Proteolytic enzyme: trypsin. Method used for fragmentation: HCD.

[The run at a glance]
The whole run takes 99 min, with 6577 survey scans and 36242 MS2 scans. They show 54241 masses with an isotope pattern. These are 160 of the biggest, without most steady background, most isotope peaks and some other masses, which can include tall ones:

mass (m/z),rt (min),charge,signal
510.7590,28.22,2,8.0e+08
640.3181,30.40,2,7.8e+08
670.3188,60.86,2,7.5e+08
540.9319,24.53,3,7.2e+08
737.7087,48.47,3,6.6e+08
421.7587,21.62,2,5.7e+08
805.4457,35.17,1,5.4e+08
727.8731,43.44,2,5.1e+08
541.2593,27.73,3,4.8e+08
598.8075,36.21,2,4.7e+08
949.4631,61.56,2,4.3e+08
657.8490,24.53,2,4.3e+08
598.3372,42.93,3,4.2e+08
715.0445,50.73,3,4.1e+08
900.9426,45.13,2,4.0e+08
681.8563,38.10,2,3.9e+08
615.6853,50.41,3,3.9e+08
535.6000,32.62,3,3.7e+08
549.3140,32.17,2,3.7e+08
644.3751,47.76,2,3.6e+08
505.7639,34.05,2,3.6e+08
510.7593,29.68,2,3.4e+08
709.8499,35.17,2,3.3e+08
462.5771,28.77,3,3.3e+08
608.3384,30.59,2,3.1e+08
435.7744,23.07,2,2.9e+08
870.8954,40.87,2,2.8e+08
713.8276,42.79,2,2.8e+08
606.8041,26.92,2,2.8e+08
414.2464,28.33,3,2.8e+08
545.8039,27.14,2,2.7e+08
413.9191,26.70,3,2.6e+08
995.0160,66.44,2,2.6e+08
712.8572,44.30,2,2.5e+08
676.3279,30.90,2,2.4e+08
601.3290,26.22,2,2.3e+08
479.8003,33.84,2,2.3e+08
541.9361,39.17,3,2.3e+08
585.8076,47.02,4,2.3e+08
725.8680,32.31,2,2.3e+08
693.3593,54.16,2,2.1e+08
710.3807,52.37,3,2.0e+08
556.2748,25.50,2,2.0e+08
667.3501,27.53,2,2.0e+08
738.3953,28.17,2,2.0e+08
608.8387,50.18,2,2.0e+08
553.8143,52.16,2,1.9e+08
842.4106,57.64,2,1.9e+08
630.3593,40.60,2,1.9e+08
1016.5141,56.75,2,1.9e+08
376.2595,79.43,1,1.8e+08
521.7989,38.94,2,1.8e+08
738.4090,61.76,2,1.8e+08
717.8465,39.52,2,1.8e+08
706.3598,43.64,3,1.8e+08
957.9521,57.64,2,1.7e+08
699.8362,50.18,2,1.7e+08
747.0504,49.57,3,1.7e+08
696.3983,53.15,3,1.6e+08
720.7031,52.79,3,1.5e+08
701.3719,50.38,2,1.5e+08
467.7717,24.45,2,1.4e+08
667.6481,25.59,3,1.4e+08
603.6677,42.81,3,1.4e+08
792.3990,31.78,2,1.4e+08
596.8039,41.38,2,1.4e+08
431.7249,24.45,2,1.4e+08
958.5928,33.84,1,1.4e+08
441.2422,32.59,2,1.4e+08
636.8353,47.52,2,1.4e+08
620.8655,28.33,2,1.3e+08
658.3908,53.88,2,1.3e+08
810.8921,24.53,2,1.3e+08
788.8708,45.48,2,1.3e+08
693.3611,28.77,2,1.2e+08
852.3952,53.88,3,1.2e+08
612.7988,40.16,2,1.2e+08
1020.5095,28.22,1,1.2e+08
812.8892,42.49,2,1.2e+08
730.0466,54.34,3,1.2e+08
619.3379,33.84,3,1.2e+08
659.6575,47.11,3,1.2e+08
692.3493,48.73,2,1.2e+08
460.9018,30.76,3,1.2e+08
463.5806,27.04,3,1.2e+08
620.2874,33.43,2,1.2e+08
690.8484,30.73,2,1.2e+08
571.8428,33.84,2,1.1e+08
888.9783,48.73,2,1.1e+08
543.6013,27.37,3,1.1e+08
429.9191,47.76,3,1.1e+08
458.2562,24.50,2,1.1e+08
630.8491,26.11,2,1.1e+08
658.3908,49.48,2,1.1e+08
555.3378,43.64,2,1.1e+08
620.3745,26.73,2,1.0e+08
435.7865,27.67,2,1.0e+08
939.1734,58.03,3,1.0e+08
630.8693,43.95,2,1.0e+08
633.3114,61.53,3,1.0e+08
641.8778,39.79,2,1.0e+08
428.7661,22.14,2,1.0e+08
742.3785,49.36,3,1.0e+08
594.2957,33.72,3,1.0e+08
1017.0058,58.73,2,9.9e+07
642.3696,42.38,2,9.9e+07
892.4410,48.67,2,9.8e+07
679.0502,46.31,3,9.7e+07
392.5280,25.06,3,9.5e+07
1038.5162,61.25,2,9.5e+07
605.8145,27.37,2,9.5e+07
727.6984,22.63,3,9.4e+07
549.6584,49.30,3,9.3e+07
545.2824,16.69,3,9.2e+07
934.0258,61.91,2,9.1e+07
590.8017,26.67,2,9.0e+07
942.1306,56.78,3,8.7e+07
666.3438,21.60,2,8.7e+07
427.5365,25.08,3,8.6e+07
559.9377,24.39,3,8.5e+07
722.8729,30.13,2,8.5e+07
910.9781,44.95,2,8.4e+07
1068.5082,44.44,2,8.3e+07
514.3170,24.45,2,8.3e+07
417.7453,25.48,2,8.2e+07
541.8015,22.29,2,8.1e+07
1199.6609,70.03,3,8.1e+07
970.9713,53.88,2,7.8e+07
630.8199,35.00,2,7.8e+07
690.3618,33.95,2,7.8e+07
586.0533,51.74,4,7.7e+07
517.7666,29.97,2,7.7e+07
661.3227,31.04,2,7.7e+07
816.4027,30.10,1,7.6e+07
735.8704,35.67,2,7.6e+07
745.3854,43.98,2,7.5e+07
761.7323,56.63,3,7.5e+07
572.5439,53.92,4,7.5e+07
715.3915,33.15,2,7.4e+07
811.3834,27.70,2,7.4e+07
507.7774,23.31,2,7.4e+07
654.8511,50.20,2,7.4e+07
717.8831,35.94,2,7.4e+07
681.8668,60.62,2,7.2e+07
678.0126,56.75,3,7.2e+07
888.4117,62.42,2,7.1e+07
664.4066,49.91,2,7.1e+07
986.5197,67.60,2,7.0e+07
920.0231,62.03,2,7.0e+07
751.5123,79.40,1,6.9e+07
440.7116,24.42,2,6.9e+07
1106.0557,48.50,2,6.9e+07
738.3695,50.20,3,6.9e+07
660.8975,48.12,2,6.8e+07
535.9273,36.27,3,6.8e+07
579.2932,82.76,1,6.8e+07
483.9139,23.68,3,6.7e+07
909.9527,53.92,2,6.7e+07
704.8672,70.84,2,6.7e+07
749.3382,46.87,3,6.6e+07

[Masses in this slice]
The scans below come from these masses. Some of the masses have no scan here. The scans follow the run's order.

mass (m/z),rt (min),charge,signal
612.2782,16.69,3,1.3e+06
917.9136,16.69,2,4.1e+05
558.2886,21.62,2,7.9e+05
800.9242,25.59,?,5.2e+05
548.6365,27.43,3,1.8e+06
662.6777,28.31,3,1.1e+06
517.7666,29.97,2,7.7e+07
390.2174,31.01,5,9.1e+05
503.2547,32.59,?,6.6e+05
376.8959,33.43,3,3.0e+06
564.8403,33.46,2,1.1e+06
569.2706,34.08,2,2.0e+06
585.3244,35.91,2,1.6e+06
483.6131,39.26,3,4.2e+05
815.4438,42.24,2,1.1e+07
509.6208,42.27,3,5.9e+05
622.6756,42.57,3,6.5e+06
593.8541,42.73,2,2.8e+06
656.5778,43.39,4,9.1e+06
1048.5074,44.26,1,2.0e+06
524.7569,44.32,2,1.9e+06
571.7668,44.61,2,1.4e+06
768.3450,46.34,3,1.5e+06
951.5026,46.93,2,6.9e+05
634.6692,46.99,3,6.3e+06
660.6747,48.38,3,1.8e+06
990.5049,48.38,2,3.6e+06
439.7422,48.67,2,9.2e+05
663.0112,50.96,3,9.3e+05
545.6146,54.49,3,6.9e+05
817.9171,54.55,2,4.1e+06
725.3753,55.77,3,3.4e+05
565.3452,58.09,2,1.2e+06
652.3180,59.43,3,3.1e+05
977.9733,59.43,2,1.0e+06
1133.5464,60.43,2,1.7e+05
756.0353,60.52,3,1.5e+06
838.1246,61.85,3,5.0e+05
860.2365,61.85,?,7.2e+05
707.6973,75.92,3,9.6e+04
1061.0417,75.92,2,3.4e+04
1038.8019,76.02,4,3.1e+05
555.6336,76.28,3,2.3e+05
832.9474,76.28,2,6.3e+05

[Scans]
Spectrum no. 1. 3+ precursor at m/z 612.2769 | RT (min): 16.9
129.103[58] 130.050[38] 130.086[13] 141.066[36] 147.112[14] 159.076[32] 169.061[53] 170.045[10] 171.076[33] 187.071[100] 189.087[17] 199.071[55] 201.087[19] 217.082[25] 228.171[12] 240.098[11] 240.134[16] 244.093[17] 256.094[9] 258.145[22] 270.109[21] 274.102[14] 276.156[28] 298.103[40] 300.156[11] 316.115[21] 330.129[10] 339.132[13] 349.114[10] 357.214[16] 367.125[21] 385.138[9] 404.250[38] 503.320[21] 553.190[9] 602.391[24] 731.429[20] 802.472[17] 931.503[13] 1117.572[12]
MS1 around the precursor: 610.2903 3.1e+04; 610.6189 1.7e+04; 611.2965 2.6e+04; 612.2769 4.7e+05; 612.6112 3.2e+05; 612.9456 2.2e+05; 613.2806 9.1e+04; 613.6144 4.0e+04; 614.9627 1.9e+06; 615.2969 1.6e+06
Annotation:
187.071: b2
129.103: y1-H2O
199.071: int ES-H2O
169.061: b2-H2O
298.103: b3-H2O
404.250: y3
159.076: a2
276.156: y2
217.082: int ES
602.391: y5
258.145: y2-H2O
316.115: b3
503.320: y4
731.429: y6
201.087: int EA
802.472: y7
189.087: int ES-CO
244.093: int GEG
357.214: y6-H2O 2+
147.112: y1
274.102: int GES
130.086: y1-NH3
931.503: y8
228.171: int VK
1117.572: y10
300.156: int AEV
330.129: int EEA
256.094: int GES-H2O
385.138: b4-H2O
Rank 1: EGESEGEGEEAEVVKEK
Reliability: near certain, 99%

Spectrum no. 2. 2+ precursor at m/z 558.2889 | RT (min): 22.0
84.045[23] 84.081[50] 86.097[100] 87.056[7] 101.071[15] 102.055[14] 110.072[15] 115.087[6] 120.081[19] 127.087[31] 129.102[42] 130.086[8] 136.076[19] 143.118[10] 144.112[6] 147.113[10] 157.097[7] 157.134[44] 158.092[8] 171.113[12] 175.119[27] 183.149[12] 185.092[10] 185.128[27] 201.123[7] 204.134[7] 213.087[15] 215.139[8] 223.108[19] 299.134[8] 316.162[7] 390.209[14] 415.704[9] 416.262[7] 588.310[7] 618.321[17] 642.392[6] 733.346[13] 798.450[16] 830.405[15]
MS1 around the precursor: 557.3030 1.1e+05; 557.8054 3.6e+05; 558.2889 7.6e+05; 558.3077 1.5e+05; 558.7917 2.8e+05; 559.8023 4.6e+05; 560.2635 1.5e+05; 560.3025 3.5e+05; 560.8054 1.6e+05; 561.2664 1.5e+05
Annotation:
86.097: imm(L/I)
157.134: a2
175.119: y1
185.128: b2
84.045: imm(Q-NH3)
618.321: y5
101.071: imm(Q)
830.405: y7
390.209: y3
733.346: y6
415.704: y7 2+
158.092: y1-NH3
Rank 1: AITPDLDQSR
Reliability: near certain, 99%

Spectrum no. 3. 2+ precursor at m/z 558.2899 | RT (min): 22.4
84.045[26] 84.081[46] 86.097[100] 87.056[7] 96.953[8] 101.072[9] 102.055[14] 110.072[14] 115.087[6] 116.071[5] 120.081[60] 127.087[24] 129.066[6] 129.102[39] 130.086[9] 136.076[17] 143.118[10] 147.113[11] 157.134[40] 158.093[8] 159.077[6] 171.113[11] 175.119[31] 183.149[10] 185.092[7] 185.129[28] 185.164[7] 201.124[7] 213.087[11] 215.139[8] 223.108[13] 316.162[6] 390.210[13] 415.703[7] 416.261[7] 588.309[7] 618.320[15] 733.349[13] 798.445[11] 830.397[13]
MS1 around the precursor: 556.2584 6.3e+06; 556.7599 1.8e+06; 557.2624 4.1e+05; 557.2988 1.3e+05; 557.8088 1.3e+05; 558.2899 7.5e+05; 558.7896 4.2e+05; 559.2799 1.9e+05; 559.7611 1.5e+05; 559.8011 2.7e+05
The same precursor as scan 2 and at about the same time. Recurring here: that scan's b2, y1, y3, y5, y6, y7 and y7 2+.
Annotation:
86.097: imm(L/I)
157.134: a2
175.119: y1
185.129: b2
84.045: imm(Q-NH3)
618.320: y5
390.210: y3
733.349: y6
830.397: y7
101.072: imm(Q)
158.093: y1-NH3
415.703: y7 2+
Rank 1: AITPDLDQSR
Reliability: near certain, 99%

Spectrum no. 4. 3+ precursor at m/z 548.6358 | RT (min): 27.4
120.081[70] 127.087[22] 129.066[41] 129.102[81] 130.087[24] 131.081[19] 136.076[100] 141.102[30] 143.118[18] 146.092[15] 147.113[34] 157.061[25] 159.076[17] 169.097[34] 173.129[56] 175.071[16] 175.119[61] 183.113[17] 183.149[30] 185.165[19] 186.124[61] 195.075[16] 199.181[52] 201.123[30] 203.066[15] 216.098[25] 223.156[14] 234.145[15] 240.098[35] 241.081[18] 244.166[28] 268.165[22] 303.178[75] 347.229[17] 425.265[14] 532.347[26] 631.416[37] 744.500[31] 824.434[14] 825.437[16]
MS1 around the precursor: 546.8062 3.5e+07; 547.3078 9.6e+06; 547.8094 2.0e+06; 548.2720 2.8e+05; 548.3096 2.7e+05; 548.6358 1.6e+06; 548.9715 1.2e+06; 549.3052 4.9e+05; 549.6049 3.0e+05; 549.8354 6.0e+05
Annotation:
129.102: y1-H2O
631.416: y5
240.098: b2-NH3
147.113: y1
744.500: y6
532.347: y4
130.087: y1-NH3
347.229: y3
234.145: y2
Rank 1: QQSQEEAVIVK[+57.0215]LSK
Reliability: toss-up, 40%

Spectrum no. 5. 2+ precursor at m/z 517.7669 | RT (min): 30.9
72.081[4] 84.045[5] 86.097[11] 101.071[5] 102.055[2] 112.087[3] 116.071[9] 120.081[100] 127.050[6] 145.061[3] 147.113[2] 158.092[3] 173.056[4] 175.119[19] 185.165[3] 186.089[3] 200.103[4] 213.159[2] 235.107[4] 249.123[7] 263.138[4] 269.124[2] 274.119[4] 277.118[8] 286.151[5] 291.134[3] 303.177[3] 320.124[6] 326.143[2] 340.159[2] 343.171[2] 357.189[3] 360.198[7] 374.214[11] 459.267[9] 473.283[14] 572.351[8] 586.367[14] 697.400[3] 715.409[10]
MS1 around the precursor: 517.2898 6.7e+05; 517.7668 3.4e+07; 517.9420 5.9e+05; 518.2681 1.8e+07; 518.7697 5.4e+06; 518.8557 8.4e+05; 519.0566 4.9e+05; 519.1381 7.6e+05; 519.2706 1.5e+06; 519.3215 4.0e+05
Annotation:
120.081: imm(F)
175.119: y1
586.367: y5
473.283: y4
374.214: y3
86.097: imm(L/I)
715.409: y6
277.118: int FE
249.123: int FE-CO
320.124: b3
101.071: imm(Q)
286.151: y2-NH3
84.045: imm(E-H2O)
72.081: imm(V)
173.056: b2
200.103: int AQ
158.092: y1-NH3
357.189: y3-NH3
112.087: imm(R-NH3)
303.177: y2
145.061: a2
697.400: y6-H2O
185.165: int LV-CO
102.055: imm(E)
213.159: int LV
Rank 1: GDFELVAQR
Reliability: likely, 65%
Not ruled out: GDFELLGQR (long shot, 25%)
Another sequence also explains some of the peaks.

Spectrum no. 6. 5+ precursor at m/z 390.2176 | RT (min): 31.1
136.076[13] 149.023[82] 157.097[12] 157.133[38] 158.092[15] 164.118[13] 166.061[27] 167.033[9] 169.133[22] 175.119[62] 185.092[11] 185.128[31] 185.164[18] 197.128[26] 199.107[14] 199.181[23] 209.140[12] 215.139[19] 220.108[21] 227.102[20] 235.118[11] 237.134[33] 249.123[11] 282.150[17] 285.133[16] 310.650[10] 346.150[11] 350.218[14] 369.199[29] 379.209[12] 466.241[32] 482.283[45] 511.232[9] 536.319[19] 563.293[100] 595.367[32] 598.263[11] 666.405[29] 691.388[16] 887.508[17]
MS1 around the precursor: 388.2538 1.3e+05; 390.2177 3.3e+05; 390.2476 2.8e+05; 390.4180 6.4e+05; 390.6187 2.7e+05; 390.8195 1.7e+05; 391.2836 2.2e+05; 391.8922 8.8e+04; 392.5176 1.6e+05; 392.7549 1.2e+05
Annotation:
563.293: y5
175.119: y1
466.241: y4
199.181: a2
887.508: y8
282.150: y5 2+
691.388: y6
158.092: y1-NH3
350.218: int IVH
379.209: y3
598.263: int PEFHS
511.232: int HPEF
Rank 1: IIVHPEFHSPVKPSGFR
Reliability: very likely, 90%

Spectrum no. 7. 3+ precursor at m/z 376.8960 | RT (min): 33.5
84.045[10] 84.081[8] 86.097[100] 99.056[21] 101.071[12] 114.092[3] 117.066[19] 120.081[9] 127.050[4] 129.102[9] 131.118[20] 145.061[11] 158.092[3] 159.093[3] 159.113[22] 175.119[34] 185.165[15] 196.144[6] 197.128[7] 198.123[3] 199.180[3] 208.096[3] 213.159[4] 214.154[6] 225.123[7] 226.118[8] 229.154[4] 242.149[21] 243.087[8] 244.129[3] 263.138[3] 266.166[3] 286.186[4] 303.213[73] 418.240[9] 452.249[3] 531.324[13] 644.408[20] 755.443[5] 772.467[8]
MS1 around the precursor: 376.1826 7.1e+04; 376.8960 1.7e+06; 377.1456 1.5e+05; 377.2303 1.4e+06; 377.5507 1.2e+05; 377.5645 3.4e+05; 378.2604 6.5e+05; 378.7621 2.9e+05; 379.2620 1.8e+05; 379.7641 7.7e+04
Annotation:
86.097: imm(L/I)
303.213: y2
175.119: y1
242.149: int LQ
644.408: y5
117.066: a2
185.165: int VL-CO
531.324: y4
101.071: imm(Q)
145.061: b2
84.045: imm(Q-NH3)
418.240: y3
226.118: b3-H2O
84.081: imm(K-NH3)
772.467: y6
214.154: int LQ-CO
755.443: y6-NH3
286.186: y2-NH3
127.050: b2-H2O
213.159: int VL
244.129: b3
158.092: y1-NH3
266.166: y4 2+
Rank 1: GSVLQILDKR
Reliability: near certain, 99%

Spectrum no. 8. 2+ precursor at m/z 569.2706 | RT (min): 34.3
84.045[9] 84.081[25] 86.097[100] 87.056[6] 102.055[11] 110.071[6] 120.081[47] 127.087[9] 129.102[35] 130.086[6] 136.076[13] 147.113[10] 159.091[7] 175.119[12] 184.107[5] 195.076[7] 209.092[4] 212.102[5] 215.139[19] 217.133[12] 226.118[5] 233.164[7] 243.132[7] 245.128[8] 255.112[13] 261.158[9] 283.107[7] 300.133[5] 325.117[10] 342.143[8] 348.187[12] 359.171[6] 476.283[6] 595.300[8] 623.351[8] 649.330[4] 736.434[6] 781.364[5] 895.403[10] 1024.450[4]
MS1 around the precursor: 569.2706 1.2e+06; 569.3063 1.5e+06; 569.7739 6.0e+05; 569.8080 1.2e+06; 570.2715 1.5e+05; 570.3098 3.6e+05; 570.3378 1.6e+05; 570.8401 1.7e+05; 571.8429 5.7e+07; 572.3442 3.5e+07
Annotation:
86.097: imm(L/I)
120.081: imm(F)
215.139: a2
175.119: y1
102.055: imm(E)
895.403: y7
84.045: imm(E-H2O)
595.300: y4
159.091: imm(W)
243.132: b2
87.056: imm(N)
781.364: y6
1024.450: y8
Rank 1: IENGEFSWR
Reliability: near certain, 99%

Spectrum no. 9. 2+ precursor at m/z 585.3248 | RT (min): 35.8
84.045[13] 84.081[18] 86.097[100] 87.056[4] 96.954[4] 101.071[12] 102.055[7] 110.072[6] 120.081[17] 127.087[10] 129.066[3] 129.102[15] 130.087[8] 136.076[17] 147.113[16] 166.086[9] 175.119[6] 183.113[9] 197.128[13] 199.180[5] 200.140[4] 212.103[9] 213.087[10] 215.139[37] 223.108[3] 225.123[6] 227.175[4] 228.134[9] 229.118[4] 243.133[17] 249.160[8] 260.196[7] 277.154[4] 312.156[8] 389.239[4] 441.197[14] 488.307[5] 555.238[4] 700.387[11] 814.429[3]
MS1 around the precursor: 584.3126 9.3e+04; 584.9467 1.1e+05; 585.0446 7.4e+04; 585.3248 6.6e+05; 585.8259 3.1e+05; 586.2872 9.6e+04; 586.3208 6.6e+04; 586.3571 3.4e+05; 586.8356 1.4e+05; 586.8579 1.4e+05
Annotation:
86.097: imm(L/I)
215.139: a2
84.081: imm(K-NH3)
243.133: b2
147.113: y1
129.102: y1-H2O
441.197: int PDVE
84.045: imm(E-H2O)
700.387: y6
213.087: int PD
228.134: int IN
212.103: int NP
312.156: int PDV
130.087: y1-NH3
102.055: a1
260.196: y2
225.123: b2-H2O
199.180: int LI-CO
488.307: y4
229.118: int VE
227.175: int LI
87.056: imm(N)
200.140: int IN-CO
389.239: y3
814.429: y7
Rank 1: ELINPDVEIK
Reliability: near certain, 99%

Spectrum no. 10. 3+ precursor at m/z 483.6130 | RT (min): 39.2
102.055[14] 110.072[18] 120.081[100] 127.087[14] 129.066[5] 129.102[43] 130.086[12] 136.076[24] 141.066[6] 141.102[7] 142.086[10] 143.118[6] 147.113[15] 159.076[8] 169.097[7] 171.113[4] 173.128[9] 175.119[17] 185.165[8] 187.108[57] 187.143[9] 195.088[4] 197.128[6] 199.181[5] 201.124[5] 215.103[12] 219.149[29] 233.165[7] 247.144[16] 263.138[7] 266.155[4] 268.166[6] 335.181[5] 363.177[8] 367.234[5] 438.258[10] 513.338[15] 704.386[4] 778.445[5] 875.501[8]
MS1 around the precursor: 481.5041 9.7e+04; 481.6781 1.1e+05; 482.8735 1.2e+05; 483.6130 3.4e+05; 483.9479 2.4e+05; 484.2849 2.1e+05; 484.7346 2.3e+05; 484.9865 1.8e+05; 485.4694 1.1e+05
Annotation:
120.081: imm(F)
187.108: a2
129.102: y1-H2O
219.149: int VF-CO
110.072: imm(H)
247.144: int VF
147.113: y1
513.338: y5
215.103: b2
130.086: y1-NH3
438.258: y9 2+
363.177: int PAGH
875.501: y9
169.097: int PA
141.102: int PA-CO
268.166: int PVA
197.128: int PV
143.118: int VA-CO
129.066: int AG
367.234: int PVAV
195.088: int GH
171.113: int VA
Rank 1: DVFVIPAGHPVAVK
Reliability: very likely, 85%

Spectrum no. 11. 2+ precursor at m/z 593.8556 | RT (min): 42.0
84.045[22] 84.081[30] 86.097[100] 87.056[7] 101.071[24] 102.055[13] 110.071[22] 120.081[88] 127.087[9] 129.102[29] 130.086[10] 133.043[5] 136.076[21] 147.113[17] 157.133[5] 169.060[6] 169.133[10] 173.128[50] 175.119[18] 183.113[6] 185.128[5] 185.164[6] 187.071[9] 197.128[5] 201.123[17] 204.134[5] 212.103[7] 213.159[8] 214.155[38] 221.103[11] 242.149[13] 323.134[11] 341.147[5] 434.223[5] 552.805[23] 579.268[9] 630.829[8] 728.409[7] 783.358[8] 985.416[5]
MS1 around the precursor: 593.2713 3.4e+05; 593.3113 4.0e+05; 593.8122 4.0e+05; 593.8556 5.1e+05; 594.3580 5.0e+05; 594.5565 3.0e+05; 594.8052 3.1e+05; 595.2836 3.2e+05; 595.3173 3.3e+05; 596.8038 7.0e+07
Annotation:
86.097: imm(L/I)
214.155: a2
84.081: imm(K-NH3)
129.102: y1-H2O
101.071: a1
84.045: imm(E-H2O)
147.113: y1
102.055: imm(E)
242.149: b2
130.086: y1-NH3
204.134: y2
434.223: y4
Rank 1: [+57.0215]-AIVIVTVTEGK
Reliability: long shot, 35%

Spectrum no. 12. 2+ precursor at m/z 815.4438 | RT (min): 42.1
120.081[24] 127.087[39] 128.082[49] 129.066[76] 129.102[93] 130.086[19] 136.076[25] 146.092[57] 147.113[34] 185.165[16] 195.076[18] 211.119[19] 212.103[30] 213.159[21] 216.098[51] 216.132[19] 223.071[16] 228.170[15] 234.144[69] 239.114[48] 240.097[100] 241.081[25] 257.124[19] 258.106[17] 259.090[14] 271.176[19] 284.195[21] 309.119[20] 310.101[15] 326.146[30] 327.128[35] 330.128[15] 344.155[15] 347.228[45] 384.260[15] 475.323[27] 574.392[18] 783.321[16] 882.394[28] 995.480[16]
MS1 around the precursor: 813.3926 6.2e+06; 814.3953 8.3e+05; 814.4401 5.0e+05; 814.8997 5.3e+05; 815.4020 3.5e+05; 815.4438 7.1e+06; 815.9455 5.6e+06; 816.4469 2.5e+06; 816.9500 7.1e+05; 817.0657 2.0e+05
Annotation: no ion series assigned
Rank 1: no peptide assigned

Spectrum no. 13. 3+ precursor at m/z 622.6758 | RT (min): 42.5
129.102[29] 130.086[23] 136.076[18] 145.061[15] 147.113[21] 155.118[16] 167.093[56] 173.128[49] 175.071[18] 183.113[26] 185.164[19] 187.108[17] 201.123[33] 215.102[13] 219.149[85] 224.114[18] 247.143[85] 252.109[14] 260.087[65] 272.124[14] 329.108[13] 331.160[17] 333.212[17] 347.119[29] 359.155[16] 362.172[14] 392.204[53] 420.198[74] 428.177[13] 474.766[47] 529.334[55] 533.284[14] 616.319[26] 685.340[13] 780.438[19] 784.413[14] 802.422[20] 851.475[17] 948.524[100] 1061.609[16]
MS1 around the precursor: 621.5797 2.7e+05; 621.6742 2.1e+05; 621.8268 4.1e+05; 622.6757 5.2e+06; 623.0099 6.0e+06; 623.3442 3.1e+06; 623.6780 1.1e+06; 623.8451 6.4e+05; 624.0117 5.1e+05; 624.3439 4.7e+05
Annotation: no ion series assigned
Rank 1: unassigned

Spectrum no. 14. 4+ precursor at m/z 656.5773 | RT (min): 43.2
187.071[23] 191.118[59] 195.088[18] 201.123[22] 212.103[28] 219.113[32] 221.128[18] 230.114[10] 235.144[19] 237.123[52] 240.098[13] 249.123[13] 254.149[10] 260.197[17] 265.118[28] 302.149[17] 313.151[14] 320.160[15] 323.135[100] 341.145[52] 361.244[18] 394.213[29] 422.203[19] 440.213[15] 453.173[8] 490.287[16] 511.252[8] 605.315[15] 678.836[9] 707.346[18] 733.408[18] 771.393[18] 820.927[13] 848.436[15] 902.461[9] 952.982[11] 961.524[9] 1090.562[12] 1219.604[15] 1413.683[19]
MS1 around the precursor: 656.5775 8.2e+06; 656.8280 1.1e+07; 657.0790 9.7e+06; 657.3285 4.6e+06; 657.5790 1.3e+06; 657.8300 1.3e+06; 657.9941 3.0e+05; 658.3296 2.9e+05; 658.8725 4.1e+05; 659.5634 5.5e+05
Annotation: no ion series assigned
Rank 1: unidentified

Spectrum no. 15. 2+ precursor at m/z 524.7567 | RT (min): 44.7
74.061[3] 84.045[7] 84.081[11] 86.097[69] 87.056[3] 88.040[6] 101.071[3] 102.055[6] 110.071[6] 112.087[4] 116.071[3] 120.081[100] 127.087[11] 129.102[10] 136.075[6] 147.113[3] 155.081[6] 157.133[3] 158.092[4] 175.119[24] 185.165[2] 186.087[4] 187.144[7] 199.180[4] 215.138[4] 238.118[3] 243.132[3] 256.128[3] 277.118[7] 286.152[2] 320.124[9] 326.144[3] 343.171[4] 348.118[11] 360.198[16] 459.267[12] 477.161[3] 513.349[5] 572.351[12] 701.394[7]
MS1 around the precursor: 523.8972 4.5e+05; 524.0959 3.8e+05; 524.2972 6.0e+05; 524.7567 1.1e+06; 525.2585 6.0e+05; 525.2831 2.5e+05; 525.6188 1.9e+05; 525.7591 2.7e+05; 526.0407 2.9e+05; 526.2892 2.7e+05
Annotation:
120.081: imm(F)
86.097: imm(L/I)
175.119: y1
360.198: y3
459.267: y4
572.351: y5
348.118: b3
320.124: a3
84.045: imm(E-H2O)
701.394: y6
277.118: int FE
88.040: imm(D)
102.055: imm(E)
215.138: int EL-CO
158.092: y1-NH3
186.087: int GQ
343.171: y3-NH3
112.087: imm(R-NH3)
101.071: imm(Q)
477.161: b4
243.132: int EL
286.152: y2-NH3
Rank 1: [+27.9949]-GDFELVGQR
Reliability: very likely, 85%

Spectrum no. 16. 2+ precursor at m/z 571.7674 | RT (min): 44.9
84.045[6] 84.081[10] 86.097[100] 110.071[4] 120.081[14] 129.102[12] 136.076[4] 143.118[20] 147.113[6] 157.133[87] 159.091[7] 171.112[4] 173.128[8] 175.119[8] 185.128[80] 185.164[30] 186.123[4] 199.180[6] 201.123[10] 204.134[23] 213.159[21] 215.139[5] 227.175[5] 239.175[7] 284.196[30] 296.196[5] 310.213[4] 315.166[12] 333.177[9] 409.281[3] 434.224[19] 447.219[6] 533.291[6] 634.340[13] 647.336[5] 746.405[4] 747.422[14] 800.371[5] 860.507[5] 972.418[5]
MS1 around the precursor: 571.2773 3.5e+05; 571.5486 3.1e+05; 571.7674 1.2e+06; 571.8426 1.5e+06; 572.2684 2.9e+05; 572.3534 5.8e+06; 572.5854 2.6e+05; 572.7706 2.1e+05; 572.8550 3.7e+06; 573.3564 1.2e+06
Annotation:
143.118: a2
120.081: imm(F)
175.119: y1
159.091: imm(W)
84.045: imm(E-H2O)
800.371: y5
972.418: y7
171.112: b2
136.076: imm(Y)
Rank 1: AVGDWYFER
Reliability: very likely, 90%

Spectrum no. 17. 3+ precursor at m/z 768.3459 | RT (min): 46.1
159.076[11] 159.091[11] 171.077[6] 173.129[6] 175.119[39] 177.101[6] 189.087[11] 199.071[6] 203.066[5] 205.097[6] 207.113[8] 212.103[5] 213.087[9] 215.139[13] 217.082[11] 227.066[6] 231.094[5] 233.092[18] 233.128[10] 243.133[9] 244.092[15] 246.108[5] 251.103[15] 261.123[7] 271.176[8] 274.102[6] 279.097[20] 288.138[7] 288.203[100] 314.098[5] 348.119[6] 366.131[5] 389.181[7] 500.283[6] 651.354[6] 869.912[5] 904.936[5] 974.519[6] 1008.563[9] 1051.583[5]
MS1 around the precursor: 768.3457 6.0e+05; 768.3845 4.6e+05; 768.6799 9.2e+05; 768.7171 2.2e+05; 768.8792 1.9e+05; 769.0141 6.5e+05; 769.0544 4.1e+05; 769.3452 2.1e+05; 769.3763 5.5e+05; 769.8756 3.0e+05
Annotation:
288.203: y2
175.119: y1
279.097: b2
251.103: a2
159.091: imm(W)
189.087: int ST
217.082: int SE
213.087: int PD
271.176: y2-NH3
348.119: b3-H2O
177.101: int GF-CO
500.283: y4
171.077: int ST-H2O
199.071: int SE-H2O
205.097: int GF
203.066: int DS
366.131: b3
904.936: y15 2+
Rank 1: YDSEAGFTE[+57.0215]TWDSTRPDLR
Reliability: long shot, 20%
Not ruled out: YDSEAGFTETWD[+57.0215]STRPDLR (long shot, 15%)
The peaks do not settle the modification site.

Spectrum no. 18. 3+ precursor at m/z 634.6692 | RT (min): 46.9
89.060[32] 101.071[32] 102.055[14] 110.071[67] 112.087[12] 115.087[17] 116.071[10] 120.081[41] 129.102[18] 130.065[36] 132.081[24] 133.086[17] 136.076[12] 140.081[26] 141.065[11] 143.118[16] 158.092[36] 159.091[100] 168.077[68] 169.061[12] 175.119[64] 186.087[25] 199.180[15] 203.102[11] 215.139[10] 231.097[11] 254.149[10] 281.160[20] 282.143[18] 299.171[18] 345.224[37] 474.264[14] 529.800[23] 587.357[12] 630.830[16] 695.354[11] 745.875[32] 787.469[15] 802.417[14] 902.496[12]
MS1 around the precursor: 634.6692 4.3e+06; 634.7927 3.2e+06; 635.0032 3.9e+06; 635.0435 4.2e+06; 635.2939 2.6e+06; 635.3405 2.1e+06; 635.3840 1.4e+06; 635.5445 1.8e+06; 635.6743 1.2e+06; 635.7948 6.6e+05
Annotation:
168.077: b2-H2O
175.119: y1
345.224: y3
158.092: a2
745.875: y13 2+
101.071: a1
186.087: b2
529.800: y9 2+
281.160: b3-H2O
282.143: b3-NH3
299.171: b3
630.830: y11 2+
787.469: y7
102.055: imm(E)
802.417: y14 2+
474.264: y4
902.496: y8
112.087: imm(R-NH3)
169.061: b2-NH3
203.102: int TE-CO
695.354: y12 2+
231.097: int TE
215.139: int IT
Rank 1: QGLITESDRDSIIEGLR
Reliability: near certain, 99%

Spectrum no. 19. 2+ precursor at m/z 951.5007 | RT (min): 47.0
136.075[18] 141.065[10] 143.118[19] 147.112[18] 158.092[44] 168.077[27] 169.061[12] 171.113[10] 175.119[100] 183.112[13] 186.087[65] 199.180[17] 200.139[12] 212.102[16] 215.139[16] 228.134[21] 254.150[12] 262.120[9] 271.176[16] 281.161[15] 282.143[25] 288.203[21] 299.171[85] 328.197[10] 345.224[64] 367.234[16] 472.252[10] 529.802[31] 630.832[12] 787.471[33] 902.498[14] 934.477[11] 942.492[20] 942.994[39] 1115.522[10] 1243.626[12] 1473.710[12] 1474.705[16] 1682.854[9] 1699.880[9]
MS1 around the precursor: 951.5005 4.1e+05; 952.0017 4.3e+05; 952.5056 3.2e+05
The same neutral mass as scan 18, in a different charge state and at about the same time. The peaks in common include scan 18's b2, b3, y1, y3, y7, y8, y9 2+ and y11 2+.
Annotation:
175.119: y1
299.171: b3
186.087: b2
345.224: y3
158.092: a2
942.994: precursor-NH3 2+
787.471: y7
529.802: y9 2+
168.077: b2-H2O
282.143: b3-NH3
288.203: y2
942.492: precursor-H2O 2+
143.118: int GL-CO
271.176: a3
215.139: int IT
1474.705: y13-NH3 13C
281.161: b3-H2O
902.498: y8
1243.626: y11-NH3
1473.710: y13-NH3
630.832: y11 2+
169.061: b2-NH3
1115.522: b10
171.113: int GL
472.252: int RDSI
328.197: y3-NH3
1699.880: y15-NH3
Rank 1: QGLITESDRDSIIEGLR
Reliability: near certain, 99%

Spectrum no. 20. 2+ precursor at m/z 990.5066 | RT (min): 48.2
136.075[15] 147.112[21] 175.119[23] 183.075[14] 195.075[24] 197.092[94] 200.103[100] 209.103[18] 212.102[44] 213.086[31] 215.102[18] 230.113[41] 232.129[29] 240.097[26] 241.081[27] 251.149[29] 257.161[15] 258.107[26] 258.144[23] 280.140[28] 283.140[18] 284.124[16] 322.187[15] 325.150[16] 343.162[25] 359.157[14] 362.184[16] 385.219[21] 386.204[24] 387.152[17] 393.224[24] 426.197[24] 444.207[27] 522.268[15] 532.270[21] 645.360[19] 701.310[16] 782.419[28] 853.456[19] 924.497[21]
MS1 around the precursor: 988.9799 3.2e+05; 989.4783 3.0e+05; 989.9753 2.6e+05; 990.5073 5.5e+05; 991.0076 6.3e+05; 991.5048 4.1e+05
Annotation:
197.092: b2-H2O
782.419: y6
280.140: int AAH
444.207: b4
343.162: b3
393.224: int LAAH
426.197: b4-H2O
386.204: y3-NH3
258.144: y2-NH3
147.112: y1
532.270: y4
924.497: y8
385.219: y3-H2O
645.360: y5
853.456: y7
215.102: b2
387.152: int QEE
701.310: b6
325.150: b3-H2O
322.187: int AHL
257.161: y2-H2O
359.157: int TQE
Rank 1: [+42.0106]-TAQTQEELLAAHLEQQK
Reliability: near certain, 99%

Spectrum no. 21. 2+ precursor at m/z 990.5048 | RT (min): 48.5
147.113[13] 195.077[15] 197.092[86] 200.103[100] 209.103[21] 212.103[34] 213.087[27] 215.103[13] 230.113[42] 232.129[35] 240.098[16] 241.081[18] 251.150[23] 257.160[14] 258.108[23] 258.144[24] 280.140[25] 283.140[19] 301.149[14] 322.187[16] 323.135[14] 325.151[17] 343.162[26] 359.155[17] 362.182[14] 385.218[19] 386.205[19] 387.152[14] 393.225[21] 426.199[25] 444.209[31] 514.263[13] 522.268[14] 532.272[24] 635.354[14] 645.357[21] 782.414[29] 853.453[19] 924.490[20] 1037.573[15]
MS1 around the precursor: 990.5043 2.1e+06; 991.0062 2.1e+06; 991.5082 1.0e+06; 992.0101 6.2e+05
The same precursor as scan 20 and at about the same time. Recurring here: scan 20's b3, b4, y1, y4, y5, y6, y7 and y8.
Annotation:
200.103: int AQ
197.092: b2-H2O
230.113: int QT
212.103: int QT-H2O
444.209: b4
782.414: y6
343.162: b3
280.140: int AAH
426.199: b4-H2O
258.144: y2-NH3
532.272: y4
251.150: int HL
258.108: int QE
209.103: int AH
393.225: int LAAH
645.357: y5
924.490: y8
283.140: int AQT-H2O
853.453: y7
385.218: y3-H2O
386.205: y3-NH3
325.151: b3-H2O
359.155: int TQE
322.187: int AHL
240.098: int QE-H2O
1037.573: y9
387.152: int QEE
301.149: int AQT
257.160: y2-H2O
215.103: b2
147.113: y1
514.263: y4-H2O
Rank 1: [+42.0106]-TAQTQEELLAAHLEQQK
Reliability: near certain, 99%

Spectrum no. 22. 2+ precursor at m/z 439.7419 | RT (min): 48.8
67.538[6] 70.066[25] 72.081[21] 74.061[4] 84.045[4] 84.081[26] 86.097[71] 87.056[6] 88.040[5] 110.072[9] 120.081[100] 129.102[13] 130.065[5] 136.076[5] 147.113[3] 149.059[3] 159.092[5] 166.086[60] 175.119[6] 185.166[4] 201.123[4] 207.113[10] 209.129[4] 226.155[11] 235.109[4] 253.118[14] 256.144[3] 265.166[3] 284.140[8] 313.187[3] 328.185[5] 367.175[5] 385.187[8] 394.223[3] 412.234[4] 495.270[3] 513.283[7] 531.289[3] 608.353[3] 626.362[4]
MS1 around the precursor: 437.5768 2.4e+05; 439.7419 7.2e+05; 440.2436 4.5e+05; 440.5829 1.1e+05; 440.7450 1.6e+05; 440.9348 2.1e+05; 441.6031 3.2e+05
Annotation:
120.081: imm(F)
86.097: imm(L/I)
166.086: y1
84.081: imm(K-NH3)
70.066: imm(P)
253.118: y2
226.155: b2
385.187: int PWT
284.140: int PW
513.283: b4
367.175: int PWT-H2O
159.092: imm(W)
412.234: b3
201.123: int LS
626.362: b5
74.061: imm(T)
209.129: b2-NH3
235.109: y2-H2O
256.144: int PW-CO
394.223: b3-H2O
495.270: b4-H2O
608.353: b5-H2O
Rank 1: KPWTLSF
Reliability: near certain, 98%

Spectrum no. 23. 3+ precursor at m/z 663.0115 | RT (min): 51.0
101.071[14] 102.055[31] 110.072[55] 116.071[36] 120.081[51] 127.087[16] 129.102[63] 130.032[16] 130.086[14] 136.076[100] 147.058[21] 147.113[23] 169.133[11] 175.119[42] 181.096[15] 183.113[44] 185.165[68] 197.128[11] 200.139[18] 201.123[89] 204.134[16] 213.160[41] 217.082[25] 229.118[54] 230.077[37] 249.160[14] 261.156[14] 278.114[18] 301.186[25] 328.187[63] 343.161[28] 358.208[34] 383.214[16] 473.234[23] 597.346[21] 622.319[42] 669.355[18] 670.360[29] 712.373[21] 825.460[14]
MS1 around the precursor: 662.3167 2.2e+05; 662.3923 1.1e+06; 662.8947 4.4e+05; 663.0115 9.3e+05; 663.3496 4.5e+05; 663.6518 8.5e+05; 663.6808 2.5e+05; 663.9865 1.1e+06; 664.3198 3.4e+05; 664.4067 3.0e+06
Annotation:
136.076: imm(Y)
201.123: a2
129.102: y1-H2O
328.187: int VLD
229.118: b2
622.319: y6
102.055: a1
343.161: int LDN
147.113: y1
278.114: int YGG
204.134: y2
261.156: y3
130.086: y1-NH3
Rank 1: EVLDNLIYNYKPTYGGK
Reliability: very likely, 90%

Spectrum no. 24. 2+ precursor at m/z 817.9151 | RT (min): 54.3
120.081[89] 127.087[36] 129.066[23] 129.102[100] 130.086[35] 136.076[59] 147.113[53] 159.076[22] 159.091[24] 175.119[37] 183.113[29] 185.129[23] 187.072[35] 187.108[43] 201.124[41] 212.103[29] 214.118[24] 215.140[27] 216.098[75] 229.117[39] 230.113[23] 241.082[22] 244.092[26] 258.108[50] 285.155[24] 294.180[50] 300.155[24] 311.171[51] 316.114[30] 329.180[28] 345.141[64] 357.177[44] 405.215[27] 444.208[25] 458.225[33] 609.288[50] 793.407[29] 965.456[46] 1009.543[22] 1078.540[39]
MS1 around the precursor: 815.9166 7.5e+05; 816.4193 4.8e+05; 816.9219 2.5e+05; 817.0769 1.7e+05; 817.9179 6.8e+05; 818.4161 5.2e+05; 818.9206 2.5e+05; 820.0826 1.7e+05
Annotation:
129.102: y1-H2O
120.081: imm(F)
345.141: int SQE
147.113: y1
311.171: b3-H2O
294.180: y2
609.288: y5
965.456: y9
357.177: int QEV
201.124: b2
1078.540: y10
130.086: y1-NH3
458.225: b4
316.114: int GEE
183.113: b2-H2O
793.407: y7
329.180: b3
405.215: y3-H2O
244.092: int GDA
444.208: int SQEV
300.155: int DAL
Rank 1: ISQEVLGDALGEEFK
Reliability: likely, 80%
Not ruled out: ISQEVIGDALGEEFK (long shot, 15%)
Mass alone cannot separate the I and L versions.

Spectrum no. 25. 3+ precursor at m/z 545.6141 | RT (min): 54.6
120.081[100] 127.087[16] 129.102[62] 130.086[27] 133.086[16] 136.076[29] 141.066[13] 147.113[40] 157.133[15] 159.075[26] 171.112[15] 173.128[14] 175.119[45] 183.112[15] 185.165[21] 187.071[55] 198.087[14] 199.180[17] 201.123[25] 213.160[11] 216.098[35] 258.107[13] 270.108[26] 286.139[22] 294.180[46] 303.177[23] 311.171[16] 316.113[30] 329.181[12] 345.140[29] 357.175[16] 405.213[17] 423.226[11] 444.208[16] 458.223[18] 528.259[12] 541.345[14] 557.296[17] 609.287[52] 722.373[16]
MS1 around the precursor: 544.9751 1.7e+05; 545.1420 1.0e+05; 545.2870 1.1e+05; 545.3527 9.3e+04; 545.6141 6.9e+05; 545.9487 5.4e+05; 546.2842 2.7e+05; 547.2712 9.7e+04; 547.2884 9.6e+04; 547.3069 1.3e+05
Annotation:
120.081: imm(F)
129.102: y1-H2O
187.071: int DA
609.287: y5
294.180: y2
147.113: y1
216.098: int SQ
316.113: int GEE
345.140: int SQE
130.086: y1-NH3
159.075: int DA-CO
201.123: b2
286.139: int LGD
185.165: int VL-CO
458.223: b4
405.213: y3-H2O
557.296: b5
722.373: y6
444.208: int SQEV
357.175: int QEV
311.171: b3-H2O
171.112: int LG
183.112: b2-H2O
198.087: int SQ-H2O
173.128: a2
258.107: int QE
329.181: b3
423.226: y3
213.160: int VL
Rank 1: ISQEVLGDALGEEFK
Reliability: likely, 80%
Not ruled out: ISQEVIGDALGEEFK (long shot, 15%)
Mass alone cannot separate the I and L versions.

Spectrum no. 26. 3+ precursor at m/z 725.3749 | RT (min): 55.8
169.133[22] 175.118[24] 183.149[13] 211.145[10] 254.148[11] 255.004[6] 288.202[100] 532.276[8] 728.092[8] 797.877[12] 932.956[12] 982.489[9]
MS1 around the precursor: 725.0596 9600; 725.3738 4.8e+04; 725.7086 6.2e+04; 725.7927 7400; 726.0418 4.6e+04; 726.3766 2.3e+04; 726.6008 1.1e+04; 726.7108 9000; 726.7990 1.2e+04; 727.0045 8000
Annotation:
288.202: y2
175.118: y1
183.149: a2
932.956: y16 2+
254.148: int PVG
211.145: b2
982.489: y17 2+
532.276: y4
Rank 1: LPVGTIAYLVNRDDDEDLR
Reliability: very likely, 90%

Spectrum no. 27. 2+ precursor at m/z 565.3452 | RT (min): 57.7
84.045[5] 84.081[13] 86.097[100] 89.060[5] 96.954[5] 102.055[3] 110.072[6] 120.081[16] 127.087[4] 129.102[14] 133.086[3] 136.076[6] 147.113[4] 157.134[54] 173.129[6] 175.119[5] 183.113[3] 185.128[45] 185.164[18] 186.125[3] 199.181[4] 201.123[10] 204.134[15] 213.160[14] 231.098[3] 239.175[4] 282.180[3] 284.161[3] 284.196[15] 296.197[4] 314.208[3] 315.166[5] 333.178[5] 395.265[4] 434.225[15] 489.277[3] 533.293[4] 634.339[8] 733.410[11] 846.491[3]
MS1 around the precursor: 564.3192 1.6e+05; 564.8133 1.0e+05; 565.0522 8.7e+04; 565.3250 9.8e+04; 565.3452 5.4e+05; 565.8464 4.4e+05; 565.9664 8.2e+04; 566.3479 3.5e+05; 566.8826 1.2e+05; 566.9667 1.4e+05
Annotation:
86.097: imm(L/I)
157.134: a2
185.128: b2
185.164: int IV-CO
204.134: y2
434.225: y4
284.196: b3
213.160: int IV
129.102: y1-H2O
84.081: imm(K-NH3)
733.410: y7
201.123: int VT
634.339: y6
173.129: int VT-CO
315.166: y3-H2O
84.045: imm(E-H2O)
333.178: y3
147.113: y1
296.197: int IVT-H2O
533.293: y5
183.113: int VT-H2O
846.491: y8
186.125: y2-H2O
231.098: int TE
314.208: int IVT
102.055: imm(E)
Rank 1: AIVIVTVTEGK
Reliability: near certain, 99%

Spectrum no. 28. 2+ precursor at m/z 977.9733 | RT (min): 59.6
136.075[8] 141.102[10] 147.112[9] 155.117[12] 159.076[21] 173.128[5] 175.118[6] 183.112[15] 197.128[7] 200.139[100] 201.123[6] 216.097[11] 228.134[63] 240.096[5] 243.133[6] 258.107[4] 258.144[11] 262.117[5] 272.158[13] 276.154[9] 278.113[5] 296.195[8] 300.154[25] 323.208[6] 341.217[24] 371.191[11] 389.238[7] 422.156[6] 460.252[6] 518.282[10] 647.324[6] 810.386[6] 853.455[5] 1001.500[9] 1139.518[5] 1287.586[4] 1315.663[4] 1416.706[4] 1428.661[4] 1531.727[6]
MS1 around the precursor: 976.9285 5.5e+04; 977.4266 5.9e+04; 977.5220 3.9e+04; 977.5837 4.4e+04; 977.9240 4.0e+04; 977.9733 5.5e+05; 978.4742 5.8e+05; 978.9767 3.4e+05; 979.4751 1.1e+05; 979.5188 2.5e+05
Annotation:
200.139: a2
228.134: b2
300.154: int LE[+57.0215]
341.217: b3
272.158: int LE[+57.0215]-CO
258.144: y2-H2O
371.191: int LE[+57.0215]A
216.097: int NT
518.282: y4
147.112: y1
276.154: y2
136.075: imm(Y)
389.238: y3
647.324: y5
323.208: b3-H2O
243.133: int EI
810.386: y6
422.156: int YEE
278.113: int NY
262.117: int FN
1139.518: y9
240.096: int E[+57.0215]A-H2O
258.107: int E[+57.0215]A
1428.661: y12
Rank 1: NILE[+57.0215]AAFNTNYEEIEK
Reliability: very likely, 90%

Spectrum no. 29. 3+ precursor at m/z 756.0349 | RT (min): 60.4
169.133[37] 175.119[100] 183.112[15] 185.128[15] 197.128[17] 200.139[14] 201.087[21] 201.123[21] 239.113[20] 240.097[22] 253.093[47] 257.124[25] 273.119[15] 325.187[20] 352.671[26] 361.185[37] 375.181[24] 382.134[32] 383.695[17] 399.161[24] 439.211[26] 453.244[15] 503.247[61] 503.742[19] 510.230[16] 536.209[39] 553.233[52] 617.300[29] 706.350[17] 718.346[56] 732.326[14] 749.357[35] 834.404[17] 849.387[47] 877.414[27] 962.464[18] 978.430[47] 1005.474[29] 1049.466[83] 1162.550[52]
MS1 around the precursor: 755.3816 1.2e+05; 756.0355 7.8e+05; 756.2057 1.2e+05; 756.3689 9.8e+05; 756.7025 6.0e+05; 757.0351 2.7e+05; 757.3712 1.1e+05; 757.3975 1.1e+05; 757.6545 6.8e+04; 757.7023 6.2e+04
Annotation:
175.119: y1
1049.466: y10
718.346: y7
1162.550: y11
553.233: b4
849.387: y8
978.430: y9
253.093: b2
536.209: b4-NH3
169.133: int PV-CO
749.357: b6
382.134: b3
617.300: y6
1005.474: b8
877.414: b7
439.211: b7 2+
257.124: int QQ
375.181: b6 2+
201.087: int AE
325.187: int PVQ
197.128: int PV
453.244: int PVQQ
273.119: y2-NH3
185.128: int IA
732.326: b6-NH3
Rank 1: DHEK[+43.0058]PVQQVIAEMTNGGVDR
Reliability: very likely, 90%

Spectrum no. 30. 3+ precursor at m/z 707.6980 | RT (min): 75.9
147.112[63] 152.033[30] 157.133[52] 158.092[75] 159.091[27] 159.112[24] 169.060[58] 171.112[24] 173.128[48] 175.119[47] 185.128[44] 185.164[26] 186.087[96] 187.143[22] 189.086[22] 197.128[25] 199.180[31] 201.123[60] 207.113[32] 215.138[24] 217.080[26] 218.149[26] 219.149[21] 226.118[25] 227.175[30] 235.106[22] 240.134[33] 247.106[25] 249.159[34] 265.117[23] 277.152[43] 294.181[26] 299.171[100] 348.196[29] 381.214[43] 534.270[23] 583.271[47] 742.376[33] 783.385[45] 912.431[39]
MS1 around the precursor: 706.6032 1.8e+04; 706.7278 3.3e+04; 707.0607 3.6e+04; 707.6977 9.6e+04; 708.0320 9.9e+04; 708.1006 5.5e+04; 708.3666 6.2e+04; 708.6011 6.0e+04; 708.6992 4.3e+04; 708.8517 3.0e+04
Annotation:
299.171: b3
186.087: b2
158.092: a2
147.112: y1
201.123: int SL
169.060: b2-NH3
157.133: int AL-CO
173.128: int SL-CO
583.271: y5
783.385: y7
185.128: int AL
277.152: y2-NH3
381.214: y3
912.431: y8
207.113: int AY-CO
199.180: int LL-CO
227.175: int LL
294.181: y2
217.080: int ES
247.106: int YT-H2O
265.117: int YT
235.106: int AY
189.086: int TS
Rank 1: NALLYLAYTSVESLSDSFK
Reliability: very likely, 90%

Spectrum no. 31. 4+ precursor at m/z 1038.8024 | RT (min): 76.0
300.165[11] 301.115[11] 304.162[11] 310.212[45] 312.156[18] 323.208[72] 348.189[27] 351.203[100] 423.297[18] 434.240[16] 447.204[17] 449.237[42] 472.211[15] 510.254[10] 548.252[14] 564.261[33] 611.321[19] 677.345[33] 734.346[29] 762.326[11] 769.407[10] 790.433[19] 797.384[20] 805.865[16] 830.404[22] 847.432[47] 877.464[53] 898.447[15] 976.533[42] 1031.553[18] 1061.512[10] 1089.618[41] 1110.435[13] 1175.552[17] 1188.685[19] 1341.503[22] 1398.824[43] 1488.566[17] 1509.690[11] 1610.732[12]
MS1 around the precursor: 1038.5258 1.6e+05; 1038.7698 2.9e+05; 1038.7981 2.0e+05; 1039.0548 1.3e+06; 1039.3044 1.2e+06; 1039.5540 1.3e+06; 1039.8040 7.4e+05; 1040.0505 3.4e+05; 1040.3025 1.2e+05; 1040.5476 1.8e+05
Annotation:
351.203: int PPGV
877.464: y8
847.432: b7
310.212: int PLV
1398.824: y13
449.237: y4
976.533: y9
1089.618: y10
564.261: y5
677.345: y6
734.346: b6
348.189: y3
830.404: b7-NH3
790.433: y7
1188.685: y11
611.321: int PPGVPY
1031.553: b9
423.297: int PLVI
447.204: int PYW
434.240: b3
548.252: int PYWT
300.165: int K[+43.0058]Q
301.115: int QGD
Rank 1: YVK[+43.0058]QGDLIAIPPGVPYWTYNYGNTPLVIVSLLDTSNK
Reliability: toss-up, 40%

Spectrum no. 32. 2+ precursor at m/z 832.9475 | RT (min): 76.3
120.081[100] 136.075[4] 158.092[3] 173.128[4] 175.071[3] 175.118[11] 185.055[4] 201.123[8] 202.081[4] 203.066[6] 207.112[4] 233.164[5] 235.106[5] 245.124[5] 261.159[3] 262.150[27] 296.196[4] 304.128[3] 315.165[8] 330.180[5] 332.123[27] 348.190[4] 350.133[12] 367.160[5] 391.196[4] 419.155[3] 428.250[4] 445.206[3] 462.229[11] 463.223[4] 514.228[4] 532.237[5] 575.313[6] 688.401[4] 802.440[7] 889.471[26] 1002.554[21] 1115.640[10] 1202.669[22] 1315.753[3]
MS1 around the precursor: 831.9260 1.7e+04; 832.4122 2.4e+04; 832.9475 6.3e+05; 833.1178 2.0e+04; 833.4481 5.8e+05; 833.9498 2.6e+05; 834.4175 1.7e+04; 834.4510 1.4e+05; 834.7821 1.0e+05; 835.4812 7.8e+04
Annotation:
120.081: imm(F)
332.123: b3-H2O
262.150: y2
889.471: y8
1202.669: y11
1002.554: y9
350.133: b3
462.229: y4
175.118: y1
1115.640: y10
315.165: int LSN
201.123: int LS
802.440: y7
575.313: y5
203.066: b2
233.164: int FL-CO
330.180: int SFL-H2O
532.237: b5-H2O
235.106: int SF
245.124: y2-NH3
348.190: int SFL
202.081: int SN
391.196: y3
173.128: int LS-CO
428.250: int LLSN
688.401: y6
185.055: b2-H2O
207.112: int SF-CO
1315.753: y12
158.092: y1-NH3
445.206: b4-H2O
261.159: int FL
175.071: a2
Rank 1: DSFLSLLSNLIAESR
Reliability: near certain, 99%

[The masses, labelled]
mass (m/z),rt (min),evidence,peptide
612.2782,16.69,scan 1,EGESEGEGEEAEVVKEK
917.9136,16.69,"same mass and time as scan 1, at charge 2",EGESEGEGEEAEVVKEK
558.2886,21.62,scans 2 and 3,AITPDLDQSR
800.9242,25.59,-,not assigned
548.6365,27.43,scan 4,QQSQEEAVIVK[+57.0215]LSK (only a guess)
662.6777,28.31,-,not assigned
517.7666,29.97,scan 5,GDFELVAQR (uncertain)
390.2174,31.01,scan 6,IIVHPEFHSPVKPSGFR
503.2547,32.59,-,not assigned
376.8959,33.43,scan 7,GSVLQILDKR
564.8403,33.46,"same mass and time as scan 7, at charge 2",GSVLQILDKR
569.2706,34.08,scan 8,IENGEFSWR
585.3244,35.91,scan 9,ELINPDVEIK
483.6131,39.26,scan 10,DVFVIPAGHPVAVK
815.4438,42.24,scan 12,not assigned
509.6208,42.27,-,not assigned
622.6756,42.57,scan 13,not assigned
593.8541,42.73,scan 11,[+57.0215]-AIVIVTVTEGK (only a guess)
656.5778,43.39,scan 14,not assigned
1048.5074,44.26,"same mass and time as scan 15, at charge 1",[+27.9949]-GDFELVGQR
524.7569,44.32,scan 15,[+27.9949]-GDFELVGQR
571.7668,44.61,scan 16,AVGDWYFER
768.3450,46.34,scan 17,YDSEAGFTE[+57.0215]TWDSTRPDLR (only a guess)
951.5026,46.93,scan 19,QGLITESDRDSIIEGLR
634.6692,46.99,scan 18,QGLITESDRDSIIEGLR
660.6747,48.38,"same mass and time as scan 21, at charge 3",[+42.0106]-TAQTQEELLAAHLEQQK
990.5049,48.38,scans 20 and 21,[+42.0106]-TAQTQEELLAAHLEQQK
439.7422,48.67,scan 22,KPWTLSF
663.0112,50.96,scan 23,EVLDNLIYNYKPTYGGK
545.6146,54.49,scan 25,ISQEVLGDALGEEFK (I or L uncertain)
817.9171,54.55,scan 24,ISQEVLGDALGEEFK (I or L uncertain)
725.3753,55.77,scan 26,LPVGTIAYLVNRDDDEDLR
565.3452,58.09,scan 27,AIVIVTVTEGK
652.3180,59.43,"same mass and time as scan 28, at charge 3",NILE[+57.0215]AAFNTNYEEIEK
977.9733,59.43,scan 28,NILE[+57.0215]AAFNTNYEEIEK
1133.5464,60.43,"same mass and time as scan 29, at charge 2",DHEK[+43.0058]PVQQVIAEMTNGGVDR
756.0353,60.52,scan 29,DHEK[+43.0058]PVQQVIAEMTNGGVDR
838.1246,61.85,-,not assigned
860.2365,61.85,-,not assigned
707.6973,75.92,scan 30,NALLYLAYTSVESLSDSFK
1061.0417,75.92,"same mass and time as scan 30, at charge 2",NALLYLAYTSVESLSDSFK
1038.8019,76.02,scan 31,YVK[+43.0058]QGDLIAIPPGVPYWTYNYGNTPLVIVSLLDTSNK (only a guess)
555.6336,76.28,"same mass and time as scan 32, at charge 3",DSFLSLLSNLIAESR
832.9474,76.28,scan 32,DSFLSLLSNLIAESR